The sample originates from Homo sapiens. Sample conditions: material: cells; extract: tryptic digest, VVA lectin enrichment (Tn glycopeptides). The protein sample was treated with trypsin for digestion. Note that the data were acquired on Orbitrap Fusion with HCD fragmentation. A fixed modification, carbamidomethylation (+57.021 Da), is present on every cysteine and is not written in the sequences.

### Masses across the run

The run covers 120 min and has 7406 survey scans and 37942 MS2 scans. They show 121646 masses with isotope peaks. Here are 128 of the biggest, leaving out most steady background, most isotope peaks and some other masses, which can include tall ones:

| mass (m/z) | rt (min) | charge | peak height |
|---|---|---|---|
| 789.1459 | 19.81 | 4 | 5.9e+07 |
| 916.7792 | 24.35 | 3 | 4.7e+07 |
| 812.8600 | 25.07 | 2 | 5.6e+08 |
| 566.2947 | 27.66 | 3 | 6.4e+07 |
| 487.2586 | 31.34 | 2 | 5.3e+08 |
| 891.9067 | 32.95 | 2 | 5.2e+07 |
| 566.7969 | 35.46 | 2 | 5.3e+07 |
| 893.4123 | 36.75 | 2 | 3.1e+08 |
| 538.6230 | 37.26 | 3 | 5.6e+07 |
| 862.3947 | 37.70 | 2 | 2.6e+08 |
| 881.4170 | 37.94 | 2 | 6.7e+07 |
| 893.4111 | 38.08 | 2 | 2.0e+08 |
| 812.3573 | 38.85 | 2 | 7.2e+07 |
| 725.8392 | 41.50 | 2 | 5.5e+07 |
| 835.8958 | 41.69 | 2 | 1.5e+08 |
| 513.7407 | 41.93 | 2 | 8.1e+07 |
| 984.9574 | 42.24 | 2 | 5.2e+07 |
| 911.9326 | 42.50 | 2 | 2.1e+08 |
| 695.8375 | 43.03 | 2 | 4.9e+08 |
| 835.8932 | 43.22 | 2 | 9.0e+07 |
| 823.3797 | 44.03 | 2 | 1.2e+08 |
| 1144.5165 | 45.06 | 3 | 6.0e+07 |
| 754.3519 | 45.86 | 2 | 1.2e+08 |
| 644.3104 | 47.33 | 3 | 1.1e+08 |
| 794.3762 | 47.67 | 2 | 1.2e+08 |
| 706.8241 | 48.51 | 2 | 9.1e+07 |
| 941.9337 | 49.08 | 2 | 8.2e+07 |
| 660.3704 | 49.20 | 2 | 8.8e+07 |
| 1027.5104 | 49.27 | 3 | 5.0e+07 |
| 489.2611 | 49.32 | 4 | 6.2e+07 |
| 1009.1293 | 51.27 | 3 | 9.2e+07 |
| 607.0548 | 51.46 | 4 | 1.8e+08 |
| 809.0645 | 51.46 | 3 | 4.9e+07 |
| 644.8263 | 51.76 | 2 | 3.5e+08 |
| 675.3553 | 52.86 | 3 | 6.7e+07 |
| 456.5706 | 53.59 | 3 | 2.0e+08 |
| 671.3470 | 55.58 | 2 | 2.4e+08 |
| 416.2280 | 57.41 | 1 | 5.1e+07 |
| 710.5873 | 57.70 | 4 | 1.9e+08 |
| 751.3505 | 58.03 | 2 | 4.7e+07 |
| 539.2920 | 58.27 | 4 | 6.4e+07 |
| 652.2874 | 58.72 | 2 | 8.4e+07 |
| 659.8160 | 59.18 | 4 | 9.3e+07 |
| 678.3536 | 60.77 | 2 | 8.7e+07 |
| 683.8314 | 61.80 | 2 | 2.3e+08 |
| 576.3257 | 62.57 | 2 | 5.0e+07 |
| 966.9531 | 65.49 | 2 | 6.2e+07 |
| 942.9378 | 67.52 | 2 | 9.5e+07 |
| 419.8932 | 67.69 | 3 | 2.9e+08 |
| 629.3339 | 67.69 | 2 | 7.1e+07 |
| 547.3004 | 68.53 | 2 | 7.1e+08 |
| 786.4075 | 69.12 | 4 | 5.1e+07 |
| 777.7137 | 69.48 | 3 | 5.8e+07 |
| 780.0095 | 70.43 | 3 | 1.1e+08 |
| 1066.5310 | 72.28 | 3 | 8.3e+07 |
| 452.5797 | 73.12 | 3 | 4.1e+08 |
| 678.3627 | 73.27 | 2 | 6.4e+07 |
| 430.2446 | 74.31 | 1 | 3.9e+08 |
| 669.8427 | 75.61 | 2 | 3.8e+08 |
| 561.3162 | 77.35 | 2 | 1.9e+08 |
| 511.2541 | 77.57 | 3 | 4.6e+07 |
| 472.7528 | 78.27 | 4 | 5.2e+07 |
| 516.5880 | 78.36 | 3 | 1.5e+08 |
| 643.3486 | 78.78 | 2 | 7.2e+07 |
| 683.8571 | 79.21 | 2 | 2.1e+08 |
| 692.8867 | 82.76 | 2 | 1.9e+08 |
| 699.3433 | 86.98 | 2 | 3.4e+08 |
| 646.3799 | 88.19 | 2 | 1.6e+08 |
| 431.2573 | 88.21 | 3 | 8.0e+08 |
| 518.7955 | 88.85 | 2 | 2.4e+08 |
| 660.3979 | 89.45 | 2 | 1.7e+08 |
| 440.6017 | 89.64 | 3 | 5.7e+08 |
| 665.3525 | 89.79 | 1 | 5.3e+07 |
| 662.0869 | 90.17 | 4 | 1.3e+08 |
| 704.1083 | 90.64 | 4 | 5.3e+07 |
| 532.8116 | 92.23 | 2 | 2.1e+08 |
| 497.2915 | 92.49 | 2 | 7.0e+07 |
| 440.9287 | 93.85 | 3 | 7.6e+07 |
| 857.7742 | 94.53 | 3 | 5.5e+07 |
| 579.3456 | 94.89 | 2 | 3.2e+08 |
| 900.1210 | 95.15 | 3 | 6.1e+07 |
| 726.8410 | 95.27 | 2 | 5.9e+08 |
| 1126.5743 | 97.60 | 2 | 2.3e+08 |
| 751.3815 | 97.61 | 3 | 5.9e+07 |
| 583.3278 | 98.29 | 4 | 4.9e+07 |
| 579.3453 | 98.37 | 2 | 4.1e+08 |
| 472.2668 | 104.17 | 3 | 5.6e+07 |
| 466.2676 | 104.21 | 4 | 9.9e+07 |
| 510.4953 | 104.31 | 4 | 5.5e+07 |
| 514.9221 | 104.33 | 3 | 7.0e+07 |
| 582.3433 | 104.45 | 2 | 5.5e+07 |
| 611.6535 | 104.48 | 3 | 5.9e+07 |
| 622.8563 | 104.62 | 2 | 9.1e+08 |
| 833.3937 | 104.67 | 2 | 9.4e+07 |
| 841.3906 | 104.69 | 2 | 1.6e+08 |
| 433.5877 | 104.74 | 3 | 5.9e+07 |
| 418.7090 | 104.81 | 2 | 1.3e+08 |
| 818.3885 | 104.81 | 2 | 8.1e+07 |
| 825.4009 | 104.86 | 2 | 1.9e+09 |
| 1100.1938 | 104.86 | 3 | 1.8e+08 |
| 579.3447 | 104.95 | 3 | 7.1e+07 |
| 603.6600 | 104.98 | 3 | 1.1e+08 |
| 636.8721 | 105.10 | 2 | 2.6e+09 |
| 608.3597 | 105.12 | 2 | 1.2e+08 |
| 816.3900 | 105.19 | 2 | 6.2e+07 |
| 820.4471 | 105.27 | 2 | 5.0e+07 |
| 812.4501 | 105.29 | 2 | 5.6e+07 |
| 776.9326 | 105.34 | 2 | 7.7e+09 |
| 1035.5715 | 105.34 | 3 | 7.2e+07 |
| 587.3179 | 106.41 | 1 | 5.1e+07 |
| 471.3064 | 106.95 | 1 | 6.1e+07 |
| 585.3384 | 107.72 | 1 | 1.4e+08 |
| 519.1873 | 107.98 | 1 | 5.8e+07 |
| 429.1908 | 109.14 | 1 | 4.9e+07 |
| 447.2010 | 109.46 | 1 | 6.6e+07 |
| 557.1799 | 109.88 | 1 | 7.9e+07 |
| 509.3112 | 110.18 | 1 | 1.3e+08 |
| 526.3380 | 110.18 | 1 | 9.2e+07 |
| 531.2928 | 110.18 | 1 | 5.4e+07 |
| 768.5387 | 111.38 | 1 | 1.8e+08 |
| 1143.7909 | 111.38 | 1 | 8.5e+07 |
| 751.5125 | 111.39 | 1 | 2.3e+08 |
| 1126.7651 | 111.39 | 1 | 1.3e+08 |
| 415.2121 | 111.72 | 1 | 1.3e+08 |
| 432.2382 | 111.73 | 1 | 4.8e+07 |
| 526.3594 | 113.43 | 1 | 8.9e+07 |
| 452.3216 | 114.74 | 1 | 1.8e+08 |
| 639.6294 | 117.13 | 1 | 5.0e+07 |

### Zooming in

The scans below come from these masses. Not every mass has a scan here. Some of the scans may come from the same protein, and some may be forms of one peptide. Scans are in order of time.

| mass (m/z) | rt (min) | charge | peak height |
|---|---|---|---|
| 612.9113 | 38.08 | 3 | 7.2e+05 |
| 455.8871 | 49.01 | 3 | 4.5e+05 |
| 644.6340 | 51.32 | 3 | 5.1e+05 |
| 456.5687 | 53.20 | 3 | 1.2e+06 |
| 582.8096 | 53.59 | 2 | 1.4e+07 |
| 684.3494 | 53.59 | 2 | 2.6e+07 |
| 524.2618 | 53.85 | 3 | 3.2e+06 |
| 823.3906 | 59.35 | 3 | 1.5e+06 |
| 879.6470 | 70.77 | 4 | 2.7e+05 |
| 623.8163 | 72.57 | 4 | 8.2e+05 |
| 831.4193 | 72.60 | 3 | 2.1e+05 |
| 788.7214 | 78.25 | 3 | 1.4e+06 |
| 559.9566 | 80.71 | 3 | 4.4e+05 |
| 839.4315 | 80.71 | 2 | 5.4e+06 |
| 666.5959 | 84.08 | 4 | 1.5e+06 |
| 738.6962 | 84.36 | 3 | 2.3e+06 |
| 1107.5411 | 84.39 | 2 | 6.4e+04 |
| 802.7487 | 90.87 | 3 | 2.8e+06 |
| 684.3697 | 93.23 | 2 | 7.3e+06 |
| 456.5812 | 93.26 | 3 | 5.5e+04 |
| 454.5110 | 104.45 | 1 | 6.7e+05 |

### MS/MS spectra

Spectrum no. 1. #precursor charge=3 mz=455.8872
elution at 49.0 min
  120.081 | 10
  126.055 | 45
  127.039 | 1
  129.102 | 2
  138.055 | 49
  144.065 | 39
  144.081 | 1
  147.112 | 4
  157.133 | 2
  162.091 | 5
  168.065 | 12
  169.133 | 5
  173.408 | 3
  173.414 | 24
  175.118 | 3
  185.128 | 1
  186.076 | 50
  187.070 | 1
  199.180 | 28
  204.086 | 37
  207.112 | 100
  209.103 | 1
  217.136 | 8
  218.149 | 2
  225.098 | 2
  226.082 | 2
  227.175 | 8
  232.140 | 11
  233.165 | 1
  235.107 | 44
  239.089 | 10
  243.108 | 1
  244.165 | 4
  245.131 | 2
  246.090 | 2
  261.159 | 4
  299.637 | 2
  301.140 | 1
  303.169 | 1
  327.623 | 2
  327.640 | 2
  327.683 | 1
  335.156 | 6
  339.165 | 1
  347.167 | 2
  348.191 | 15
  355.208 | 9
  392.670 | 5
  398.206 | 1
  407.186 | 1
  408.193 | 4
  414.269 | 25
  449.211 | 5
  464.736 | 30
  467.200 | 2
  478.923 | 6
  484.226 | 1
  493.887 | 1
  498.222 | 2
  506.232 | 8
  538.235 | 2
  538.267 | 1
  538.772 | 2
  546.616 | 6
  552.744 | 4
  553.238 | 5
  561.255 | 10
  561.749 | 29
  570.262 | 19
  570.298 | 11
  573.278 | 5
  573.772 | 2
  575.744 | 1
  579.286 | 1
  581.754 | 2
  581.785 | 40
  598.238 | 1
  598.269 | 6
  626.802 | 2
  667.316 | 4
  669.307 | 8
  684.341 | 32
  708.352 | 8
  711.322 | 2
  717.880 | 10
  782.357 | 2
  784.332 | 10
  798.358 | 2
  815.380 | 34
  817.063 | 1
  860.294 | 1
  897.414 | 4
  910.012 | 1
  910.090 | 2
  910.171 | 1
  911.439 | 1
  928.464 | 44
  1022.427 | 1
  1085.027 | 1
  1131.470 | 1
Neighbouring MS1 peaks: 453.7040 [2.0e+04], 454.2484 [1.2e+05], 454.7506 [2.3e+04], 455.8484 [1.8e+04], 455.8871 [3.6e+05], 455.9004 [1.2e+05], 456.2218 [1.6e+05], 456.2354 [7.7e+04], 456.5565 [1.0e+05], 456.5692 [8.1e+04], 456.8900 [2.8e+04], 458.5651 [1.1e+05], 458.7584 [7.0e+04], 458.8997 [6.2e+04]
Peak identities: y1 at 147.112, y2 at 218.149, y3 at 355.208, y5 at 570.298, y6 at 684.341, y7 at 815.380, y7^2 at 408.193, y8 at 928.464, y8^2 at 464.736, y9^2 at 538.267, b2 at 235.107, b3 at 348.191, y1-H2O at 129.102, y6-NH3 at 667.316, y7-NH3 at 798.358, y8-NH3 at 911.439, a2 at 207.112, HexNAc fragment at 138.055, HexNAc fragment at 144.065, HexNAc-2H2O at 168.065, HexNAc-H2O at 186.076, HexNAc at 204.086, Y0^2 at 581.785, internal HA at 209.103, internal LM-CO at 217.136, internal FL-CO at 233.165, internal LM at 245.131, internal MN at 246.090, internal FL at 261.159, internal NSQH at 467.200, imm F at 120.081
Putative IDs:
1. SFLMNSQHAK with O-linked sugar of composition HexNAc1 (+203.079 Da); the site is not settled | 0.90
Source protein: N-acetylglucosamine-1-phosphotransferase subunits alpha/beta (GNPTAB, Q3T906)

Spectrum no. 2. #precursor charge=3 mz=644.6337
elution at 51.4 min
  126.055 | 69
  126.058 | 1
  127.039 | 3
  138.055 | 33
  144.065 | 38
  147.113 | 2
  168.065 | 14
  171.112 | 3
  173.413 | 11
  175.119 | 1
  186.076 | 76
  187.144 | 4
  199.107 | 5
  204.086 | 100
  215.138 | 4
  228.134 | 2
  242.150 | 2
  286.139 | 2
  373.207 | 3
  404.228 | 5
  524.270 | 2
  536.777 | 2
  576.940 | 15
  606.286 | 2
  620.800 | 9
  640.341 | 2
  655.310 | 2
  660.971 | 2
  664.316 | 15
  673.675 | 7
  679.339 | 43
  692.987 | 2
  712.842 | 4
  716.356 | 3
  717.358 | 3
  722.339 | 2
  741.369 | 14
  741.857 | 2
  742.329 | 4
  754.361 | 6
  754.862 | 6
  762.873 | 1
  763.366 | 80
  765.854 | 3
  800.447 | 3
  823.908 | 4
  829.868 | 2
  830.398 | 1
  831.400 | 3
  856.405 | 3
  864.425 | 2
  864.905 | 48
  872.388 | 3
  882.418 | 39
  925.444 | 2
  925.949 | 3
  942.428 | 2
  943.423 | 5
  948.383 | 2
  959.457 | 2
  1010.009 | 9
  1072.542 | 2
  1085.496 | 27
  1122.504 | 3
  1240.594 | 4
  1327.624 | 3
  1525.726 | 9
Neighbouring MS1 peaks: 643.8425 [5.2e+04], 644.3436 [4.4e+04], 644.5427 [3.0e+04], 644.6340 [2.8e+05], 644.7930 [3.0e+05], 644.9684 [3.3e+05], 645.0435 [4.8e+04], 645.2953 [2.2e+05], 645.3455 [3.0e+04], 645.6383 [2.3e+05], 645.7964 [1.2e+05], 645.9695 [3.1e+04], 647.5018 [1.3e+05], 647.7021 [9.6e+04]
Peak identities: -
Putative IDs: not identified

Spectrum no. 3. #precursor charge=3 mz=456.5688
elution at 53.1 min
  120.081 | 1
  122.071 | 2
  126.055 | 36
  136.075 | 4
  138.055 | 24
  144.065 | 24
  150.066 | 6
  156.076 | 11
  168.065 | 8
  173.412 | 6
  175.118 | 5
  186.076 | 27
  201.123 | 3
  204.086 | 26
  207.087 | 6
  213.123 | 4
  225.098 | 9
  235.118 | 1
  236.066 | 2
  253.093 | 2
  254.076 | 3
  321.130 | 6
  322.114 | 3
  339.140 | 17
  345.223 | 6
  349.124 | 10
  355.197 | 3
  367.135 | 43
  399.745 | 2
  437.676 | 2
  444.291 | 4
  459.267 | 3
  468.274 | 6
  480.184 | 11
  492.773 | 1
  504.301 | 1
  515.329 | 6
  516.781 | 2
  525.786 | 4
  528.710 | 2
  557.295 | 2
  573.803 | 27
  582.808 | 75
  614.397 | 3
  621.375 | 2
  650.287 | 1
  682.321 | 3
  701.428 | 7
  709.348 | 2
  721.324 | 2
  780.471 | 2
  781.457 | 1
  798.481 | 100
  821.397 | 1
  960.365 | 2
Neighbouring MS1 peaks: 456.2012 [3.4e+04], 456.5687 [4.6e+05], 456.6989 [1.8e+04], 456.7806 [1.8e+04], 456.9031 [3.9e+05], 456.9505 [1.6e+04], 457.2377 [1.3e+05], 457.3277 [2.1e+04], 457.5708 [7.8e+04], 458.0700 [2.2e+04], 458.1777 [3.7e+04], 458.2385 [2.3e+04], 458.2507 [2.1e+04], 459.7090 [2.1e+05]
Peak identities: y1 at 175.118, y3 at 345.223, y4 at 444.291, y5 at 515.329, y6 at 614.397, y7 at 701.428, y8 at 798.481, y8^2 at 399.745, y9^2 at 468.274, y10^2 at 525.786, b4 at 367.135, b7 at 650.287, b8 at 721.324, y8-H2O at 780.471, y8-NH3 at 781.457, y9-H2O^2 at 459.267, y10-H2O^2 at 516.781, b4-H2O at 349.124, a4 at 339.140, HexNAc fragment at 138.055, HexNAc fragment at 144.065, HexNAc-2H2O at 168.065, HexNAc-H2O at 186.076, HexNAc at 204.086, Y0^2 at 582.808, internal DH-CO at 225.098, internal HP at 235.118, internal DH at 253.093, internal PSVA at 355.197
Putative IDs:
1. GGDHPS[Glycan:O-HexNAc1]VAVGIR | 0.90
Source protein: Alpha-1,6-mannosyl-glycoprotein 2-beta-N-acetylglucosaminyltransferase (MGAT2, Q10469)

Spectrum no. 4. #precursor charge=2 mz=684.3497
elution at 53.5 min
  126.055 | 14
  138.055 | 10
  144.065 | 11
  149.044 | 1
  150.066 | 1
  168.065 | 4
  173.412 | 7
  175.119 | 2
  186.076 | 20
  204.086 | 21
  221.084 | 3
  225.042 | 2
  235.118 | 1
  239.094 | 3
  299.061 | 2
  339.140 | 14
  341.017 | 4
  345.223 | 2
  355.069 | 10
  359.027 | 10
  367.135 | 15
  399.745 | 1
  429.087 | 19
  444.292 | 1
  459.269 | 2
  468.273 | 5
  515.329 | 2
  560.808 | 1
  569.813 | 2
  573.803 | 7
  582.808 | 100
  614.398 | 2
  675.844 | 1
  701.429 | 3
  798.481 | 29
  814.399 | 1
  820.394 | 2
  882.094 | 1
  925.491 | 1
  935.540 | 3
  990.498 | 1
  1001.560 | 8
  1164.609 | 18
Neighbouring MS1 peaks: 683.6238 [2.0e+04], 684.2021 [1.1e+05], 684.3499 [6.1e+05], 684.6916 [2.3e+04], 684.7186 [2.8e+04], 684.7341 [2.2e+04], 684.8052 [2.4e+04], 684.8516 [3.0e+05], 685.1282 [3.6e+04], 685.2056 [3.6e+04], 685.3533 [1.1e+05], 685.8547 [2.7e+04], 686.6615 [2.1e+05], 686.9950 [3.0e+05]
Peak identities: y1 at 175.119, y3 at 345.223, y4 at 444.292, y5 at 515.329, y6 at 614.398, y7 at 701.429, y8 at 798.481, y8^2 at 399.745, y9 at 935.540, y9^2 at 468.273, b4 at 367.135, b9 at 820.394, b11 at 990.498, y9-H2O^2 at 459.269, a4 at 339.140, HexNAc fragment at 138.055, HexNAc fragment at 144.065, HexNAc-2H2O at 168.065, HexNAc-H2O at 186.076, HexNAc at 204.086, Y0^2 at 582.808, Y0 at 1164.609, internal HP at 235.118
Putative IDs:
1. GGDHPS[Glycan:O-HexNAc1]VAVGIR | 0.90
Source protein: Alpha-1,6-mannosyl-glycoprotein 2-beta-N-acetylglucosaminyltransferase (MGAT2, Q10469)

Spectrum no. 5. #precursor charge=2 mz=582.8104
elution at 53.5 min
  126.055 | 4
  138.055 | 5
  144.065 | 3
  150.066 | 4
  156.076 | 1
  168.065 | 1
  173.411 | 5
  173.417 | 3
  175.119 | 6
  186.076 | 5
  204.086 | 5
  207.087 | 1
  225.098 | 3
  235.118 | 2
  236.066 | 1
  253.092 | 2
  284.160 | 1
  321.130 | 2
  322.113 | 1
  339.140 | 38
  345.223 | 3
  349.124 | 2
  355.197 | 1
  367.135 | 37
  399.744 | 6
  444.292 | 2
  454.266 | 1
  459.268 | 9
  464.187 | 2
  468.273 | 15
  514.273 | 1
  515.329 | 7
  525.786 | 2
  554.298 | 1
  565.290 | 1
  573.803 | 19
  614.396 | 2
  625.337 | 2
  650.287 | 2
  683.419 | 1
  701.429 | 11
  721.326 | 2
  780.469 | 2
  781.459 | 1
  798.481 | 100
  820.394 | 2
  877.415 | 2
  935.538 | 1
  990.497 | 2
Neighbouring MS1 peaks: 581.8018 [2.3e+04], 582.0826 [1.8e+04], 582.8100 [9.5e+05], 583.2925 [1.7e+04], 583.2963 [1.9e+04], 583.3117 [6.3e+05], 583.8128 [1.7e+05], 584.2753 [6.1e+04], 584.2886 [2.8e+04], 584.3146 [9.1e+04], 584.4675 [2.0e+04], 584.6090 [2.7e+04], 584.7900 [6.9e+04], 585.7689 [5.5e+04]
Peak identities: y1 at 175.119, y3 at 345.223, y4 at 444.292, y5 at 515.329, y6 at 614.396, y7 at 701.429, y8 at 798.481, y8^2 at 399.744, y9 at 935.538, y9^2 at 468.273, y10^2 at 525.786, y11^2 at 554.298, b4 at 367.135, b5 at 464.187, b7 at 650.287, b8 at 721.326, b9 at 820.394, b10 at 877.415, b11 at 990.497, y7-H2O at 683.419, y8-H2O at 780.469, y8-NH3 at 781.459, y9-H2O^2 at 459.268, b4-H2O at 349.124, a4 at 339.140, precursor-H2O^2 at 573.803, internal DH-CO at 225.098, internal HP at 235.118, internal DH at 253.092, internal PSV at 284.160, internal PSVA at 355.197, internal PSVAV at 454.266
Putative IDs:
1. GGDHPSVAVGIR | 0.99
Source protein: Alpha-1,6-mannosyl-glycoprotein 2-beta-N-acetylglucosaminyltransferase (MGAT2, Q10469)

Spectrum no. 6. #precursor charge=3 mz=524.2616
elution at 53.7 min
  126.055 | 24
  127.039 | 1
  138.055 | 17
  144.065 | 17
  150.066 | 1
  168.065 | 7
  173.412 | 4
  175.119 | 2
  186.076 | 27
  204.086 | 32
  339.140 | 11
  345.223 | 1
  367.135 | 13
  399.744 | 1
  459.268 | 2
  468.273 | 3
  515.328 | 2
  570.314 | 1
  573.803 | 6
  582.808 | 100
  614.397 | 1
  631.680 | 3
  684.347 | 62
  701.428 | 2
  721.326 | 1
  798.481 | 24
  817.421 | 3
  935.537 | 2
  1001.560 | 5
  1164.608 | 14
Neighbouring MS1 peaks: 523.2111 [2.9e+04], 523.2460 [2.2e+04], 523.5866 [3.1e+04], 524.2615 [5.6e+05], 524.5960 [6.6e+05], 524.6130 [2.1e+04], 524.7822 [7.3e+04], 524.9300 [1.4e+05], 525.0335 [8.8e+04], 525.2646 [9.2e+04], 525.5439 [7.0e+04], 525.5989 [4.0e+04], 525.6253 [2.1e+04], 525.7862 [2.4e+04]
Peak identities: y1 at 175.119, y3 at 345.223, y5 at 515.328, y6 at 614.397, y7 at 701.428, y8 at 798.481, y8^2 at 399.744, y9 at 935.537, y9^2 at 468.273, b4 at 367.135, b8 at 721.326, y9-H2O^2 at 459.268, a4 at 339.140, HexNAc fragment at 138.055, HexNAc fragment at 144.065, HexNAc-2H2O at 168.065, HexNAc-H2O at 186.076, HexNAc at 204.086, Y0^2 at 582.808, Y1^2 at 684.347, Y0 at 1164.608
Putative IDs:
1. GGDHPS[Glycan:O-HexNAc2]VAVGIR | 0.90
Source protein: Alpha-1,6-mannosyl-glycoprotein 2-beta-N-acetylglucosaminyltransferase (MGAT2, Q10469)

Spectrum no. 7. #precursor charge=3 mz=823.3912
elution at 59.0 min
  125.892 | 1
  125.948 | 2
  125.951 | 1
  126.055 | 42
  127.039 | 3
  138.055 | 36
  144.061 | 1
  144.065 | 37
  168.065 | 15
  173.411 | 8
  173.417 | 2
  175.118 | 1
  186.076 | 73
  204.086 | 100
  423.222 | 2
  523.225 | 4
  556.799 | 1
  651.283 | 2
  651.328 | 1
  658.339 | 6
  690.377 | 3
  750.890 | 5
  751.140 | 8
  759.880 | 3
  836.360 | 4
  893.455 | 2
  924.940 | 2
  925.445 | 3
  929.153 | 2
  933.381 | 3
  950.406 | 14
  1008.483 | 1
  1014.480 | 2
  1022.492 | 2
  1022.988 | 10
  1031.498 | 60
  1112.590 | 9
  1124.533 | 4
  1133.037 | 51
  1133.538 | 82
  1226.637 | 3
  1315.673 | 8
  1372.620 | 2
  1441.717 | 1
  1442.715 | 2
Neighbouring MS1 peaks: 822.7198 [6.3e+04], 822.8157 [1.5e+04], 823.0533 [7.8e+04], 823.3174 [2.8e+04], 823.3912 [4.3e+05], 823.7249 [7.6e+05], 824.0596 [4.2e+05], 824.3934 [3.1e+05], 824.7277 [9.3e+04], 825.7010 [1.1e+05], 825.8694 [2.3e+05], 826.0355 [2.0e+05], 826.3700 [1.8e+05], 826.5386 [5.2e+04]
Peak identities: -
Putative IDs: unknown

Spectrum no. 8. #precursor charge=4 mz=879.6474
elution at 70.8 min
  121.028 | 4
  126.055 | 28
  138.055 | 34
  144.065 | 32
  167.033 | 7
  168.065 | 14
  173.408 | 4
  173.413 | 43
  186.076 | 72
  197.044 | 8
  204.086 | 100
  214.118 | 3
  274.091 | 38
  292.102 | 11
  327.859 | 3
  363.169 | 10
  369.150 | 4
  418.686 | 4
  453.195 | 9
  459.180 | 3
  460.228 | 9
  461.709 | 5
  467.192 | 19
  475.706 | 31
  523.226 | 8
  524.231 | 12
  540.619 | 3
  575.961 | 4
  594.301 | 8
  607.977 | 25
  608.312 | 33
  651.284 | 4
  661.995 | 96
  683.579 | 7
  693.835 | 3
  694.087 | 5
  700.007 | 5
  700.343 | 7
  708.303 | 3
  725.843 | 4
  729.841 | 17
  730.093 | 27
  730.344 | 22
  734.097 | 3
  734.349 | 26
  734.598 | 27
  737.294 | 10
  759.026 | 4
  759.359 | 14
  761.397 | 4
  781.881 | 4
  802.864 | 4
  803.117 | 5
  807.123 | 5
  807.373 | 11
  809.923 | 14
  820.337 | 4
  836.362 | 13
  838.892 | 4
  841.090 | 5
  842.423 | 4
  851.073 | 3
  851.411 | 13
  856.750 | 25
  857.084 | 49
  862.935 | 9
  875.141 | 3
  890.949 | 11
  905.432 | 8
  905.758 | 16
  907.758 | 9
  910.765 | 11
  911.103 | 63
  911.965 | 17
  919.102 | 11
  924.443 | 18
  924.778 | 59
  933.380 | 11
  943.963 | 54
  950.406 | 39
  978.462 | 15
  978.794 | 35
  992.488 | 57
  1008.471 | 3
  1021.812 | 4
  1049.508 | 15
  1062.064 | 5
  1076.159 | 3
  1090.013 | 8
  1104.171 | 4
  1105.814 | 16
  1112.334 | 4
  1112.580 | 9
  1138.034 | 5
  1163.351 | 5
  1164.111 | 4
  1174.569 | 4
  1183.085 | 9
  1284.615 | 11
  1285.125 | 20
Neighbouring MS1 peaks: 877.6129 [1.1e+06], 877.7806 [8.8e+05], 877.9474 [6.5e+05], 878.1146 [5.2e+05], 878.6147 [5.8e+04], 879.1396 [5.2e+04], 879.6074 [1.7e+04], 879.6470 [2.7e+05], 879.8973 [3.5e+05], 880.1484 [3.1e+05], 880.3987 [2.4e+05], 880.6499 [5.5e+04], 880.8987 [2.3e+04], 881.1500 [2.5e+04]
Peak identities: -
Putative IDs: no reliable match

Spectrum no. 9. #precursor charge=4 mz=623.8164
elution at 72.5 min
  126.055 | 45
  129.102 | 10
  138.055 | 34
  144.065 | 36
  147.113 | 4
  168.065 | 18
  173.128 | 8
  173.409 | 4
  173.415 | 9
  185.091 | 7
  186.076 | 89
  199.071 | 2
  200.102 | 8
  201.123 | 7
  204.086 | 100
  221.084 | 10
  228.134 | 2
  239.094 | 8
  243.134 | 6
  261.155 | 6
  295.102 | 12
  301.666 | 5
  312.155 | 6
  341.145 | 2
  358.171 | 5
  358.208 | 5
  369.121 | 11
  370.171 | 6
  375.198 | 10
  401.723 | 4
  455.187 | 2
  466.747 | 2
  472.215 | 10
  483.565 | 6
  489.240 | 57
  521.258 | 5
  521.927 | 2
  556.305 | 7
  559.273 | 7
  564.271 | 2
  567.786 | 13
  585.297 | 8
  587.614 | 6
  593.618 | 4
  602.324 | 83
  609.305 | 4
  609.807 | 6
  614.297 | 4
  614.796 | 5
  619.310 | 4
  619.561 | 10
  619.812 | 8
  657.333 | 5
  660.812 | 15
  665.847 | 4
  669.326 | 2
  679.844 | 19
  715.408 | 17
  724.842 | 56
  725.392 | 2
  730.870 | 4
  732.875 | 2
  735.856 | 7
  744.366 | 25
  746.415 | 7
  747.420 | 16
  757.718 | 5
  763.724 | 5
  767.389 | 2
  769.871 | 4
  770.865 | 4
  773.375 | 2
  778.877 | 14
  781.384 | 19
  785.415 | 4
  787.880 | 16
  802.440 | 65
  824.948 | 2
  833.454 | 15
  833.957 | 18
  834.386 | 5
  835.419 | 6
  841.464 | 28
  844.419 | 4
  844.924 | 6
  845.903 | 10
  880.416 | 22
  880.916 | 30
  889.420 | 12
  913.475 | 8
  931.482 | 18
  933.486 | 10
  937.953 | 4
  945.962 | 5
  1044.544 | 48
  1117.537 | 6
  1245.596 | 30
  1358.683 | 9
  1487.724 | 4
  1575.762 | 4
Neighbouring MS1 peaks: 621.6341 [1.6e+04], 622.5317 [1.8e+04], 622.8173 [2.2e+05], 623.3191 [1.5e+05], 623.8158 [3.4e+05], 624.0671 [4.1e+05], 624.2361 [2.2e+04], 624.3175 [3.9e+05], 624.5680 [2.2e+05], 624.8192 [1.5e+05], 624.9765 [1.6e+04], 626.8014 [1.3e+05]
Peak identities: y1 at 147.113, y2 at 261.155, y3 at 375.198, y4 at 489.240, y5 at 602.324, y5^2 at 301.666, y6 at 715.408, y6^2 at 358.208, y7 at 802.440, y7^2 at 401.723, y8 at 931.482, y12^2 at 665.847, b10 at 1117.537, b10^2 at 559.273, b11 at 1245.596, b12 at 1358.683, b12^2 at 679.844, b13 at 1487.724, b13^2 at 744.366, b14^2 at 787.880, b15^2 at 844.419, y1-H2O at 129.102, y3-NH3 at 358.171, y4-NH3 at 472.215, y5-NH3 at 585.297, y7-NH3 at 785.415, y8-H2O at 913.475, y12-NH3^2 at 657.333, b11-H2O^2 at 614.297, b13-NH3^2 at 735.856, b14-H2O^2 at 778.877, b15-H2O^2 at 835.419, HexNAc fragment at 138.055, HexNAc fragment at 144.065, HexNAc-2H2O at 168.065, HexNAc-H2O at 186.076, HexNAc at 204.086, Y0^3 at 763.724, internal SL-CO at 173.128, internal PS at 185.091, internal AQ at 200.102, internal SL at 201.123, internal LN at 228.134, internal IE at 243.134, b11-H2O^2 isotope at 614.796, b15^2 isotope at 844.924
Putative IDs:
1. KTCRPSTQSAQIESLLNNNK plus O-linked sugar of composition HexNAc1 (+203.079 Da), site not determined | 0.90
Source protein: Alpha-1,6-mannosyl-glycoprotein 2-beta-N-acetylglucosaminyltransferase (MGAT2, Q10469)

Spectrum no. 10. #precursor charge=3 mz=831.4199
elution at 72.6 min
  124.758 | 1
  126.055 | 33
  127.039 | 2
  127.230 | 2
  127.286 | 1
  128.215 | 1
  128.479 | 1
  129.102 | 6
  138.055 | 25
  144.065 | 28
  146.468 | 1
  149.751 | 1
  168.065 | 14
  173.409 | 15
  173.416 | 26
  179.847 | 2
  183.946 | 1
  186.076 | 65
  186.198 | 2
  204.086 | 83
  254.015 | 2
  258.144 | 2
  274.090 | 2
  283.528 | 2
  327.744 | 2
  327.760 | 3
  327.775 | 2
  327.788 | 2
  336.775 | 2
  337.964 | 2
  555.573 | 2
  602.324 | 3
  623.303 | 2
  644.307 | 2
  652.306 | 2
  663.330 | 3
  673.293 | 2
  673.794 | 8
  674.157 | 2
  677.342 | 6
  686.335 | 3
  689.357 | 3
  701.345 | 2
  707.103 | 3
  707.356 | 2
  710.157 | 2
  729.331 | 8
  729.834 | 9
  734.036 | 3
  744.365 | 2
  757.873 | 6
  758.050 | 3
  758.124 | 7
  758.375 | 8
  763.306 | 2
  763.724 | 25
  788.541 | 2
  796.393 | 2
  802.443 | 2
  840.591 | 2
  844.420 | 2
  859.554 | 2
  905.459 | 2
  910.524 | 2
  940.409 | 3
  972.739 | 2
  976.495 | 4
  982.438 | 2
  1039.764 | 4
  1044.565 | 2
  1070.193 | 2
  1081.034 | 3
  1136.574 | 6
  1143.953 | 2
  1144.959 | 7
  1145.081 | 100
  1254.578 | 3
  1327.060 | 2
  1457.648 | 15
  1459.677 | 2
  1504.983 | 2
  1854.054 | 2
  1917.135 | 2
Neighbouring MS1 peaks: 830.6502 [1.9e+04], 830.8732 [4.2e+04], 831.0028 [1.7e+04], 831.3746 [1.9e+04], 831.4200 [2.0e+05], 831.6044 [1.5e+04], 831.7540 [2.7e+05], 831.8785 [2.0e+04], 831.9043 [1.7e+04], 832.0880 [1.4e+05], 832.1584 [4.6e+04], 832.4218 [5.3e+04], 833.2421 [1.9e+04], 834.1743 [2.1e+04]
Peak identities: -
Putative IDs: no confident match

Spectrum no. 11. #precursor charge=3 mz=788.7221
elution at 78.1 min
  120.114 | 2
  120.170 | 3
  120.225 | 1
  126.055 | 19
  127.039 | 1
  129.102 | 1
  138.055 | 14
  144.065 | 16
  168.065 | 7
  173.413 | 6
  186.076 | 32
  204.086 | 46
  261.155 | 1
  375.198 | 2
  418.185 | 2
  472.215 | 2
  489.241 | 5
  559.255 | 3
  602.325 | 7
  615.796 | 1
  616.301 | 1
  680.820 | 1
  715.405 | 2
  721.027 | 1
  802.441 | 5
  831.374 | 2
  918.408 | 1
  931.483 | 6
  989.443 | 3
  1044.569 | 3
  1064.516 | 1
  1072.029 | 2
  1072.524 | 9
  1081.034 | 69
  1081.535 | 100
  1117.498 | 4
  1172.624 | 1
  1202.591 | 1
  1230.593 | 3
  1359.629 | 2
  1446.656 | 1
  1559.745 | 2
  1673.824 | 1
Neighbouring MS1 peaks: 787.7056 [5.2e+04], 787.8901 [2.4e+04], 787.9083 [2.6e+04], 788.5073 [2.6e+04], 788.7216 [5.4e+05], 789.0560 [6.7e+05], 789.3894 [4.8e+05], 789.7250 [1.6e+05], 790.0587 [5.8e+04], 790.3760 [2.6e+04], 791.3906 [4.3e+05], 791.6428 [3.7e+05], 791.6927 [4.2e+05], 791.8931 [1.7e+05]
Peak identities: y2 at 261.155, y3 at 375.198, y4 at 489.241, y5 at 602.325, y6 at 715.405, y7 at 802.441, y8 at 931.483, y9 at 1044.569, y10 at 1172.624, b3 at 418.185, b7 at 831.374, b8 at 918.408, b9 at 989.443, b10 at 1117.498, b10^2 at 559.255, b11 at 1230.593, b11^2 at 615.796, b12 at 1359.629, b13 at 1446.656, b14 at 1559.745, y1-H2O at 129.102, y4-NH3 at 472.215, a11 at 1202.591, HexNAc fragment at 138.055, HexNAc fragment at 144.065, HexNAc-2H2O at 168.065, HexNAc-H2O at 186.076, HexNAc at 204.086, Y0^3 at 721.027, Y0^2 at 1081.034, b11^2 isotope at 616.301, Y0^2 isotope at 1081.535
Putative IDs:
1. TCRPSTQSAQIESLLNNNK with O-linked sugar of composition HexNAc1 (+203.079 Da); the site is not settled | 0.90
Source protein: Alpha-1,6-mannosyl-glycoprotein 2-beta-N-acetylglucosaminyltransferase (MGAT2, Q10469)

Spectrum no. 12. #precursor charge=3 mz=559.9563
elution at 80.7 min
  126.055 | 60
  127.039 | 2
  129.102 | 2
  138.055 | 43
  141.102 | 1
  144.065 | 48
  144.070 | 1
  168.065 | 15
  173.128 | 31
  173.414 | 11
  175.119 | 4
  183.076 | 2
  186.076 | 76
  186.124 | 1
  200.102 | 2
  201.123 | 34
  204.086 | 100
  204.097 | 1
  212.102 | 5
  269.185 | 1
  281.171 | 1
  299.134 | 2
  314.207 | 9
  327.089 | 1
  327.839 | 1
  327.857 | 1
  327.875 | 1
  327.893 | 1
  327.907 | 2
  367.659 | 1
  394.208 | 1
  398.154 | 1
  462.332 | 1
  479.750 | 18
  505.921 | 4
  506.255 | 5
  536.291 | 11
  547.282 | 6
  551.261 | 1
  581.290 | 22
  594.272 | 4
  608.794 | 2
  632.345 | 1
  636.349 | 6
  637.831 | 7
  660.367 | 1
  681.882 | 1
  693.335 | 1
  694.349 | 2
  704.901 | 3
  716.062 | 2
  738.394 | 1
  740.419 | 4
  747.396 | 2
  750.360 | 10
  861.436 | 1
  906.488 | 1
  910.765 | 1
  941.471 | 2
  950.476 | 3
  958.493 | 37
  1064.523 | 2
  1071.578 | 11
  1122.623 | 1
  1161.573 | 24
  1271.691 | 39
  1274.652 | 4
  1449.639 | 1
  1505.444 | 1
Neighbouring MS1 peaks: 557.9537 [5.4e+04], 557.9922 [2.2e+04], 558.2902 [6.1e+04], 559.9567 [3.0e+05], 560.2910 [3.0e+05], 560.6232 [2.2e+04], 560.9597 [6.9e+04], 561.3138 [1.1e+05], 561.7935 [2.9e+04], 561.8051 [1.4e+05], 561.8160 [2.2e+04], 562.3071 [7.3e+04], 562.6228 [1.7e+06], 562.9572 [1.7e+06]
Peak identities: y1 at 175.119, y5 at 547.282, y6 at 660.367, y7 at 747.396, y8 at 861.436, y9 at 958.493, y9^2 at 479.750, y10 at 1071.578, y10^2 at 536.291, b2 at 201.123, b3 at 314.207, y2-NH3^2 at 144.070, y9-NH3 at 941.471, a2 at 173.128, HexNAc fragment at 138.055, HexNAc fragment at 144.065, HexNAc-2H2O at 168.065, HexNAc-H2O at 186.076, HexNAc at 204.086, Y0^2 at 636.349, Y0 at 1271.691, internal PN at 212.102, internal PNS at 299.134
Putative IDs:
1. SILPNSLGVSER + O-linked sugar of composition HexNAc2 (+406.159 Da) (site open) | 0.90
Source protein: N-acetylglucosamine-1-phosphotransferase subunits alpha/beta (GNPTAB, Q3T906)

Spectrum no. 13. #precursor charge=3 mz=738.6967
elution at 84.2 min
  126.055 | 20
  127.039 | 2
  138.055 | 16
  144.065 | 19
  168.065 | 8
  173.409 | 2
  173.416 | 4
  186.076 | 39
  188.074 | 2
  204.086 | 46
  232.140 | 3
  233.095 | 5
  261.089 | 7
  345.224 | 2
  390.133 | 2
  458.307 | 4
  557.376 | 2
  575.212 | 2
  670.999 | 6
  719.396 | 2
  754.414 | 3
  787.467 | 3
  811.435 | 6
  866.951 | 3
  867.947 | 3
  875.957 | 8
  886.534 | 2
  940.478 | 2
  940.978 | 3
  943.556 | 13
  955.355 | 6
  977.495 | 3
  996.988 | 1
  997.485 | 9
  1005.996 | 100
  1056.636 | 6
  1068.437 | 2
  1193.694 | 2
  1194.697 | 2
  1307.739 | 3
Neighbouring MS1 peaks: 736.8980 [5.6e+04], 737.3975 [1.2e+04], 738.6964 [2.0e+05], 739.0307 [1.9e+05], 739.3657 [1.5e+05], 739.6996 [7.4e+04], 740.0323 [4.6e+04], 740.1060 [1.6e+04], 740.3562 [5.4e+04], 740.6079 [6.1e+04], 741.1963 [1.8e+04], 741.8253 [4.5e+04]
Peak identities: y2 at 232.140, y3 at 345.224, y4 at 458.307, y5 at 557.376, y7 at 787.467, y8 at 886.534, y9 at 943.556, y10 at 1056.636, y11 at 1193.694, y12 at 1307.739, y14^2 at 754.414, y15^2 at 811.435, y16^2 at 875.957, y17^2 at 940.478, b2 at 261.089, b3 at 390.133, b5 at 575.212, b8 at 955.355, b9 at 1068.437, y16-H2O^2 at 866.951, a2 at 233.095, HexNAc fragment at 138.055, HexNAc fragment at 144.065, HexNAc-2H2O at 168.065, HexNAc-H2O at 186.076, HexNAc at 204.086, Y0^3 at 670.999, Y0^2 at 1005.996, y17^2 isotope at 940.978, y11 isotope at 1194.697
Putative IDs:
1. MEENAENHIGVT[Glycan:O-HexNAc1]EVLLGR | 0.90
Source protein: N-acetylglucosamine-1-phosphotransferase subunits alpha/beta (GNPTAB, Q3T906)

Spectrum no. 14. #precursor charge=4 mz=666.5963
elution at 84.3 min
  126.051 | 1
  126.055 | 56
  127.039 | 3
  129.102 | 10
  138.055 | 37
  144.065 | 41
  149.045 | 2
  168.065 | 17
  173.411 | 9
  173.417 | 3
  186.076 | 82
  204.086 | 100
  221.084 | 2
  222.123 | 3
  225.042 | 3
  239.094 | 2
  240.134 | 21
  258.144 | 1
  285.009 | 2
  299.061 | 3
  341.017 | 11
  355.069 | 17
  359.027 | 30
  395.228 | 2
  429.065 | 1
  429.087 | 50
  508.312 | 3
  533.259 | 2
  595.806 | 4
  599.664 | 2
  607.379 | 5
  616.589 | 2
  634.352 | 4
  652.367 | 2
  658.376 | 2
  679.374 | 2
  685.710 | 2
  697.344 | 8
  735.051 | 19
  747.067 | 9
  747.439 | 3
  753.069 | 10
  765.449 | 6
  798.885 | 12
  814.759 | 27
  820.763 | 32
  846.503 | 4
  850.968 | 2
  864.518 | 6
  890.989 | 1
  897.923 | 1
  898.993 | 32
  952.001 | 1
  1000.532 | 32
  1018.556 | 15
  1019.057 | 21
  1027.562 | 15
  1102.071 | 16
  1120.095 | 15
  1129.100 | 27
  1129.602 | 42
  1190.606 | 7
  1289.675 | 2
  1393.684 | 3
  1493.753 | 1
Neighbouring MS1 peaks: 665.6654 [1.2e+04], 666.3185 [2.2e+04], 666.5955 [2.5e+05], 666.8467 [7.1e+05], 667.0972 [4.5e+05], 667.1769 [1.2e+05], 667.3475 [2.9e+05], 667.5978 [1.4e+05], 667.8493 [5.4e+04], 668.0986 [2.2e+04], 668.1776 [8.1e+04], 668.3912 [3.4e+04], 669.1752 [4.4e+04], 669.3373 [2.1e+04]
Peak identities: -
Putative IDs: unassigned

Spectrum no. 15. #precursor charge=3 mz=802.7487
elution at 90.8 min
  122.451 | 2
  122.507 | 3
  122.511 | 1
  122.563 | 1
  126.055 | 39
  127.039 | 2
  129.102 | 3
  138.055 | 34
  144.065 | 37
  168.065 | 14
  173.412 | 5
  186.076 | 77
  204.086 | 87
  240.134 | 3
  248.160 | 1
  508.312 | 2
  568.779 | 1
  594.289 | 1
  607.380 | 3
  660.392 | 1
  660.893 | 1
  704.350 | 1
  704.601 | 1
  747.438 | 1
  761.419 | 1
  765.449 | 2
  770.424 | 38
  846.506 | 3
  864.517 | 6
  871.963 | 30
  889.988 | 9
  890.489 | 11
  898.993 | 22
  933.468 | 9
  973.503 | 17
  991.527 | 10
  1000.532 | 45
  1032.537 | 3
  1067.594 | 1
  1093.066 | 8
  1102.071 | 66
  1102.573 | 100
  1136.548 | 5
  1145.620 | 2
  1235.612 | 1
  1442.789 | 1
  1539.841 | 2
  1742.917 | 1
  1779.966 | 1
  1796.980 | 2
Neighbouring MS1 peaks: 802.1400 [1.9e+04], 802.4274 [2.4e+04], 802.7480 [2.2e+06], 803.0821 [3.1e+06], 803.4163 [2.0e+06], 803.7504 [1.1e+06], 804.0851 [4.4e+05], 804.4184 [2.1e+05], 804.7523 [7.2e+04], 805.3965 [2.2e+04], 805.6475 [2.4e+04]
Peak identities: y2 at 248.160, y5 at 594.289, y8 at 933.468, y9 at 1032.537, y10 at 1145.620, y13 at 1442.789, y14 at 1539.841, y14^2 at 770.424, b7 at 765.449, b8 at 864.517, y1-H2O at 129.102, y14-H2O^2 at 761.419, b2-H2O at 240.134, b7-H2O at 747.438, b8-H2O at 846.506, HexNAc fragment at 138.055, HexNAc fragment at 144.065, HexNAc-2H2O at 168.065, HexNAc-H2O at 186.076, HexNAc at 204.086, Y0^2 at 898.993, Y1^2 at 1000.532, Y0 at 1796.980, internal PPSLI at 508.312, internal PPSLIV at 607.380
Putative IDs:
1. EKPPSLIVPLESQMTK + O-linked sugar of composition HexNAc3 (+609.238 Da) (site open) | 0.90
Source protein: N-acetylglucosamine-1-phosphotransferase subunits alpha/beta (GNPTAB, Q3T906)

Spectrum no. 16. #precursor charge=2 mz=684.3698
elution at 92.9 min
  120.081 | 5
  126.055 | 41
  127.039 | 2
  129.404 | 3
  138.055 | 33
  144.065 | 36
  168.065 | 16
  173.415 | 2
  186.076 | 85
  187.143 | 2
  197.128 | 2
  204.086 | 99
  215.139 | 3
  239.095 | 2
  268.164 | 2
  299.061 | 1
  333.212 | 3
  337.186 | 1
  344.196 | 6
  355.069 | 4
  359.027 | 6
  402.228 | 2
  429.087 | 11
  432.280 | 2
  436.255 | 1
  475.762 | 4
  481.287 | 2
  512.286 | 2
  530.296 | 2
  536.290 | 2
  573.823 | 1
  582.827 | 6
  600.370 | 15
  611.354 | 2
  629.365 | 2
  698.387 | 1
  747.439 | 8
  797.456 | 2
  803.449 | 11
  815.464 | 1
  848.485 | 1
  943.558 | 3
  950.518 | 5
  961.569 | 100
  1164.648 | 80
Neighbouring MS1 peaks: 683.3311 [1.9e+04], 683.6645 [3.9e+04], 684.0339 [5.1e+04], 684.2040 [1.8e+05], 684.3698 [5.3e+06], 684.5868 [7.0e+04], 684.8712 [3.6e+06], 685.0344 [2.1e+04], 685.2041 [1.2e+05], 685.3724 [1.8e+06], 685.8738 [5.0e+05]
Peak identities: y3 at 333.212, y4 at 432.280, y6 at 600.370, y7 at 747.439, y8 at 848.485, b2 at 215.139, b5 at 530.296, b6 at 629.365, b8 at 815.464, b2-H2O at 197.128, b3-H2O at 344.196, b5-H2O at 512.286, b6-H2O at 611.354, b7-H2O at 698.387, b8-H2O at 797.456, a2 at 187.143, HexNAc fragment at 138.055, HexNAc fragment at 144.065, HexNAc-2H2O at 168.065, HexNAc-H2O at 186.076, HexNAc at 204.086, Y0^2 at 481.287, Y1^2 at 582.827, Y0 at 961.569, Y1 at 1164.648, internal PAV at 268.164, imm F at 120.081
Putative IDs:
1. LTFPAVSVK with O-linked sugar of composition HexNAc2 (+406.159 Da) (unlocalised) | 0.90
Source protein: N-acetylglucosamine-1-phosphotransferase subunits alpha/beta (GNPTAB, Q3T906)

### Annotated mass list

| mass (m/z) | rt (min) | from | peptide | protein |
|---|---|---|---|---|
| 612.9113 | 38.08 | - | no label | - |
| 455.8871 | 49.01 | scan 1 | SFLMNSQHAK with O-linked sugar of composition HexNAc1 (+203.079 Da); the site is not settled | GNPTAB |
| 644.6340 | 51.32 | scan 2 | no label | - |
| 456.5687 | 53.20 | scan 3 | GGDHPS[Glycan:O-HexNAc1]VAVGIR | MGAT2 |
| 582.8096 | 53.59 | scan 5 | GGDHPSVAVGIR | MGAT2 |
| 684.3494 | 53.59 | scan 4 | GGDHPS[Glycan:O-HexNAc1]VAVGIR | MGAT2 |
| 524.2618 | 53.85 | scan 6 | GGDHPS[Glycan:O-HexNAc2]VAVGIR | MGAT2 |
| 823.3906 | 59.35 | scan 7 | no label | - |
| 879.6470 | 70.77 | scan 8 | no label | - |
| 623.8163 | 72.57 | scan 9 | KTCRPSTQSAQIESLLNNNK with O-linked sugar of composition HexNAc1 (+203.079 Da) (unlocalised) | MGAT2 |
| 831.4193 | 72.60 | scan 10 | no label | - |
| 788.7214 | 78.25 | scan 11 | TCRPSTQSAQIESLLNNNK with O-linked sugar of composition HexNAc1 (+203.079 Da) (unlocalised) | MGAT2 |
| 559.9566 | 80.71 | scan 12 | SILPNSLGVSER and O-linked sugar of composition HexNAc2 (+406.159 Da), position not fixed by the fragments | GNPTAB |
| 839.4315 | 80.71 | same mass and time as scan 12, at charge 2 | SILPNSLGVSER + O-linked sugar of composition HexNAc2 (+406.159 Da) (site open) | GNPTAB |
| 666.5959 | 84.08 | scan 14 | no label | - |
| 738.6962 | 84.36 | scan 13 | MEENAENHIGVT[Glycan:O-HexNAc1]EVLLGR | GNPTAB |
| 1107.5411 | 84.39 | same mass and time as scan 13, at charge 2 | MEENAENHIGVT[Glycan:O-HexNAc1]EVLLGR | GNPTAB |
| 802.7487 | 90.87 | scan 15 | EKPPSLIVPLESQMTK + O-linked sugar of composition HexNAc3 (+609.238 Da) (site open) | GNPTAB |
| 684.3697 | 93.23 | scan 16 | LTFPAVSVK + O-linked sugar of composition HexNAc2 (+406.159 Da) (site open) | GNPTAB |
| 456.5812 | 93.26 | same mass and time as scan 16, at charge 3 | LTFPAVSVK, carrying O-linked sugar of composition HexNAc2 (+406.159 Da) at an undetermined site | GNPTAB |
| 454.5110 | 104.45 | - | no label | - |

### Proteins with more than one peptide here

- Scans 1, 12, 13, 15 and 16: 5 peptides of N-acetylglucosamine-1-phosphotransferase subunits alpha/beta (GNPTAB, Q3T906). These scans cover residues 738-747, 773-784, 788-796, 833-848 and 862-879 of its 1256 residues.
- Scans 3, 4, 5, 6, 9 and 11: 3 peptides of Alpha-1,6-mannosyl-glycoprotein 2-beta-N-acetylglucosaminyltransferase (MGAT2, Q10469). These scans cover residues 54-65 and 384-403 of its 447 residues.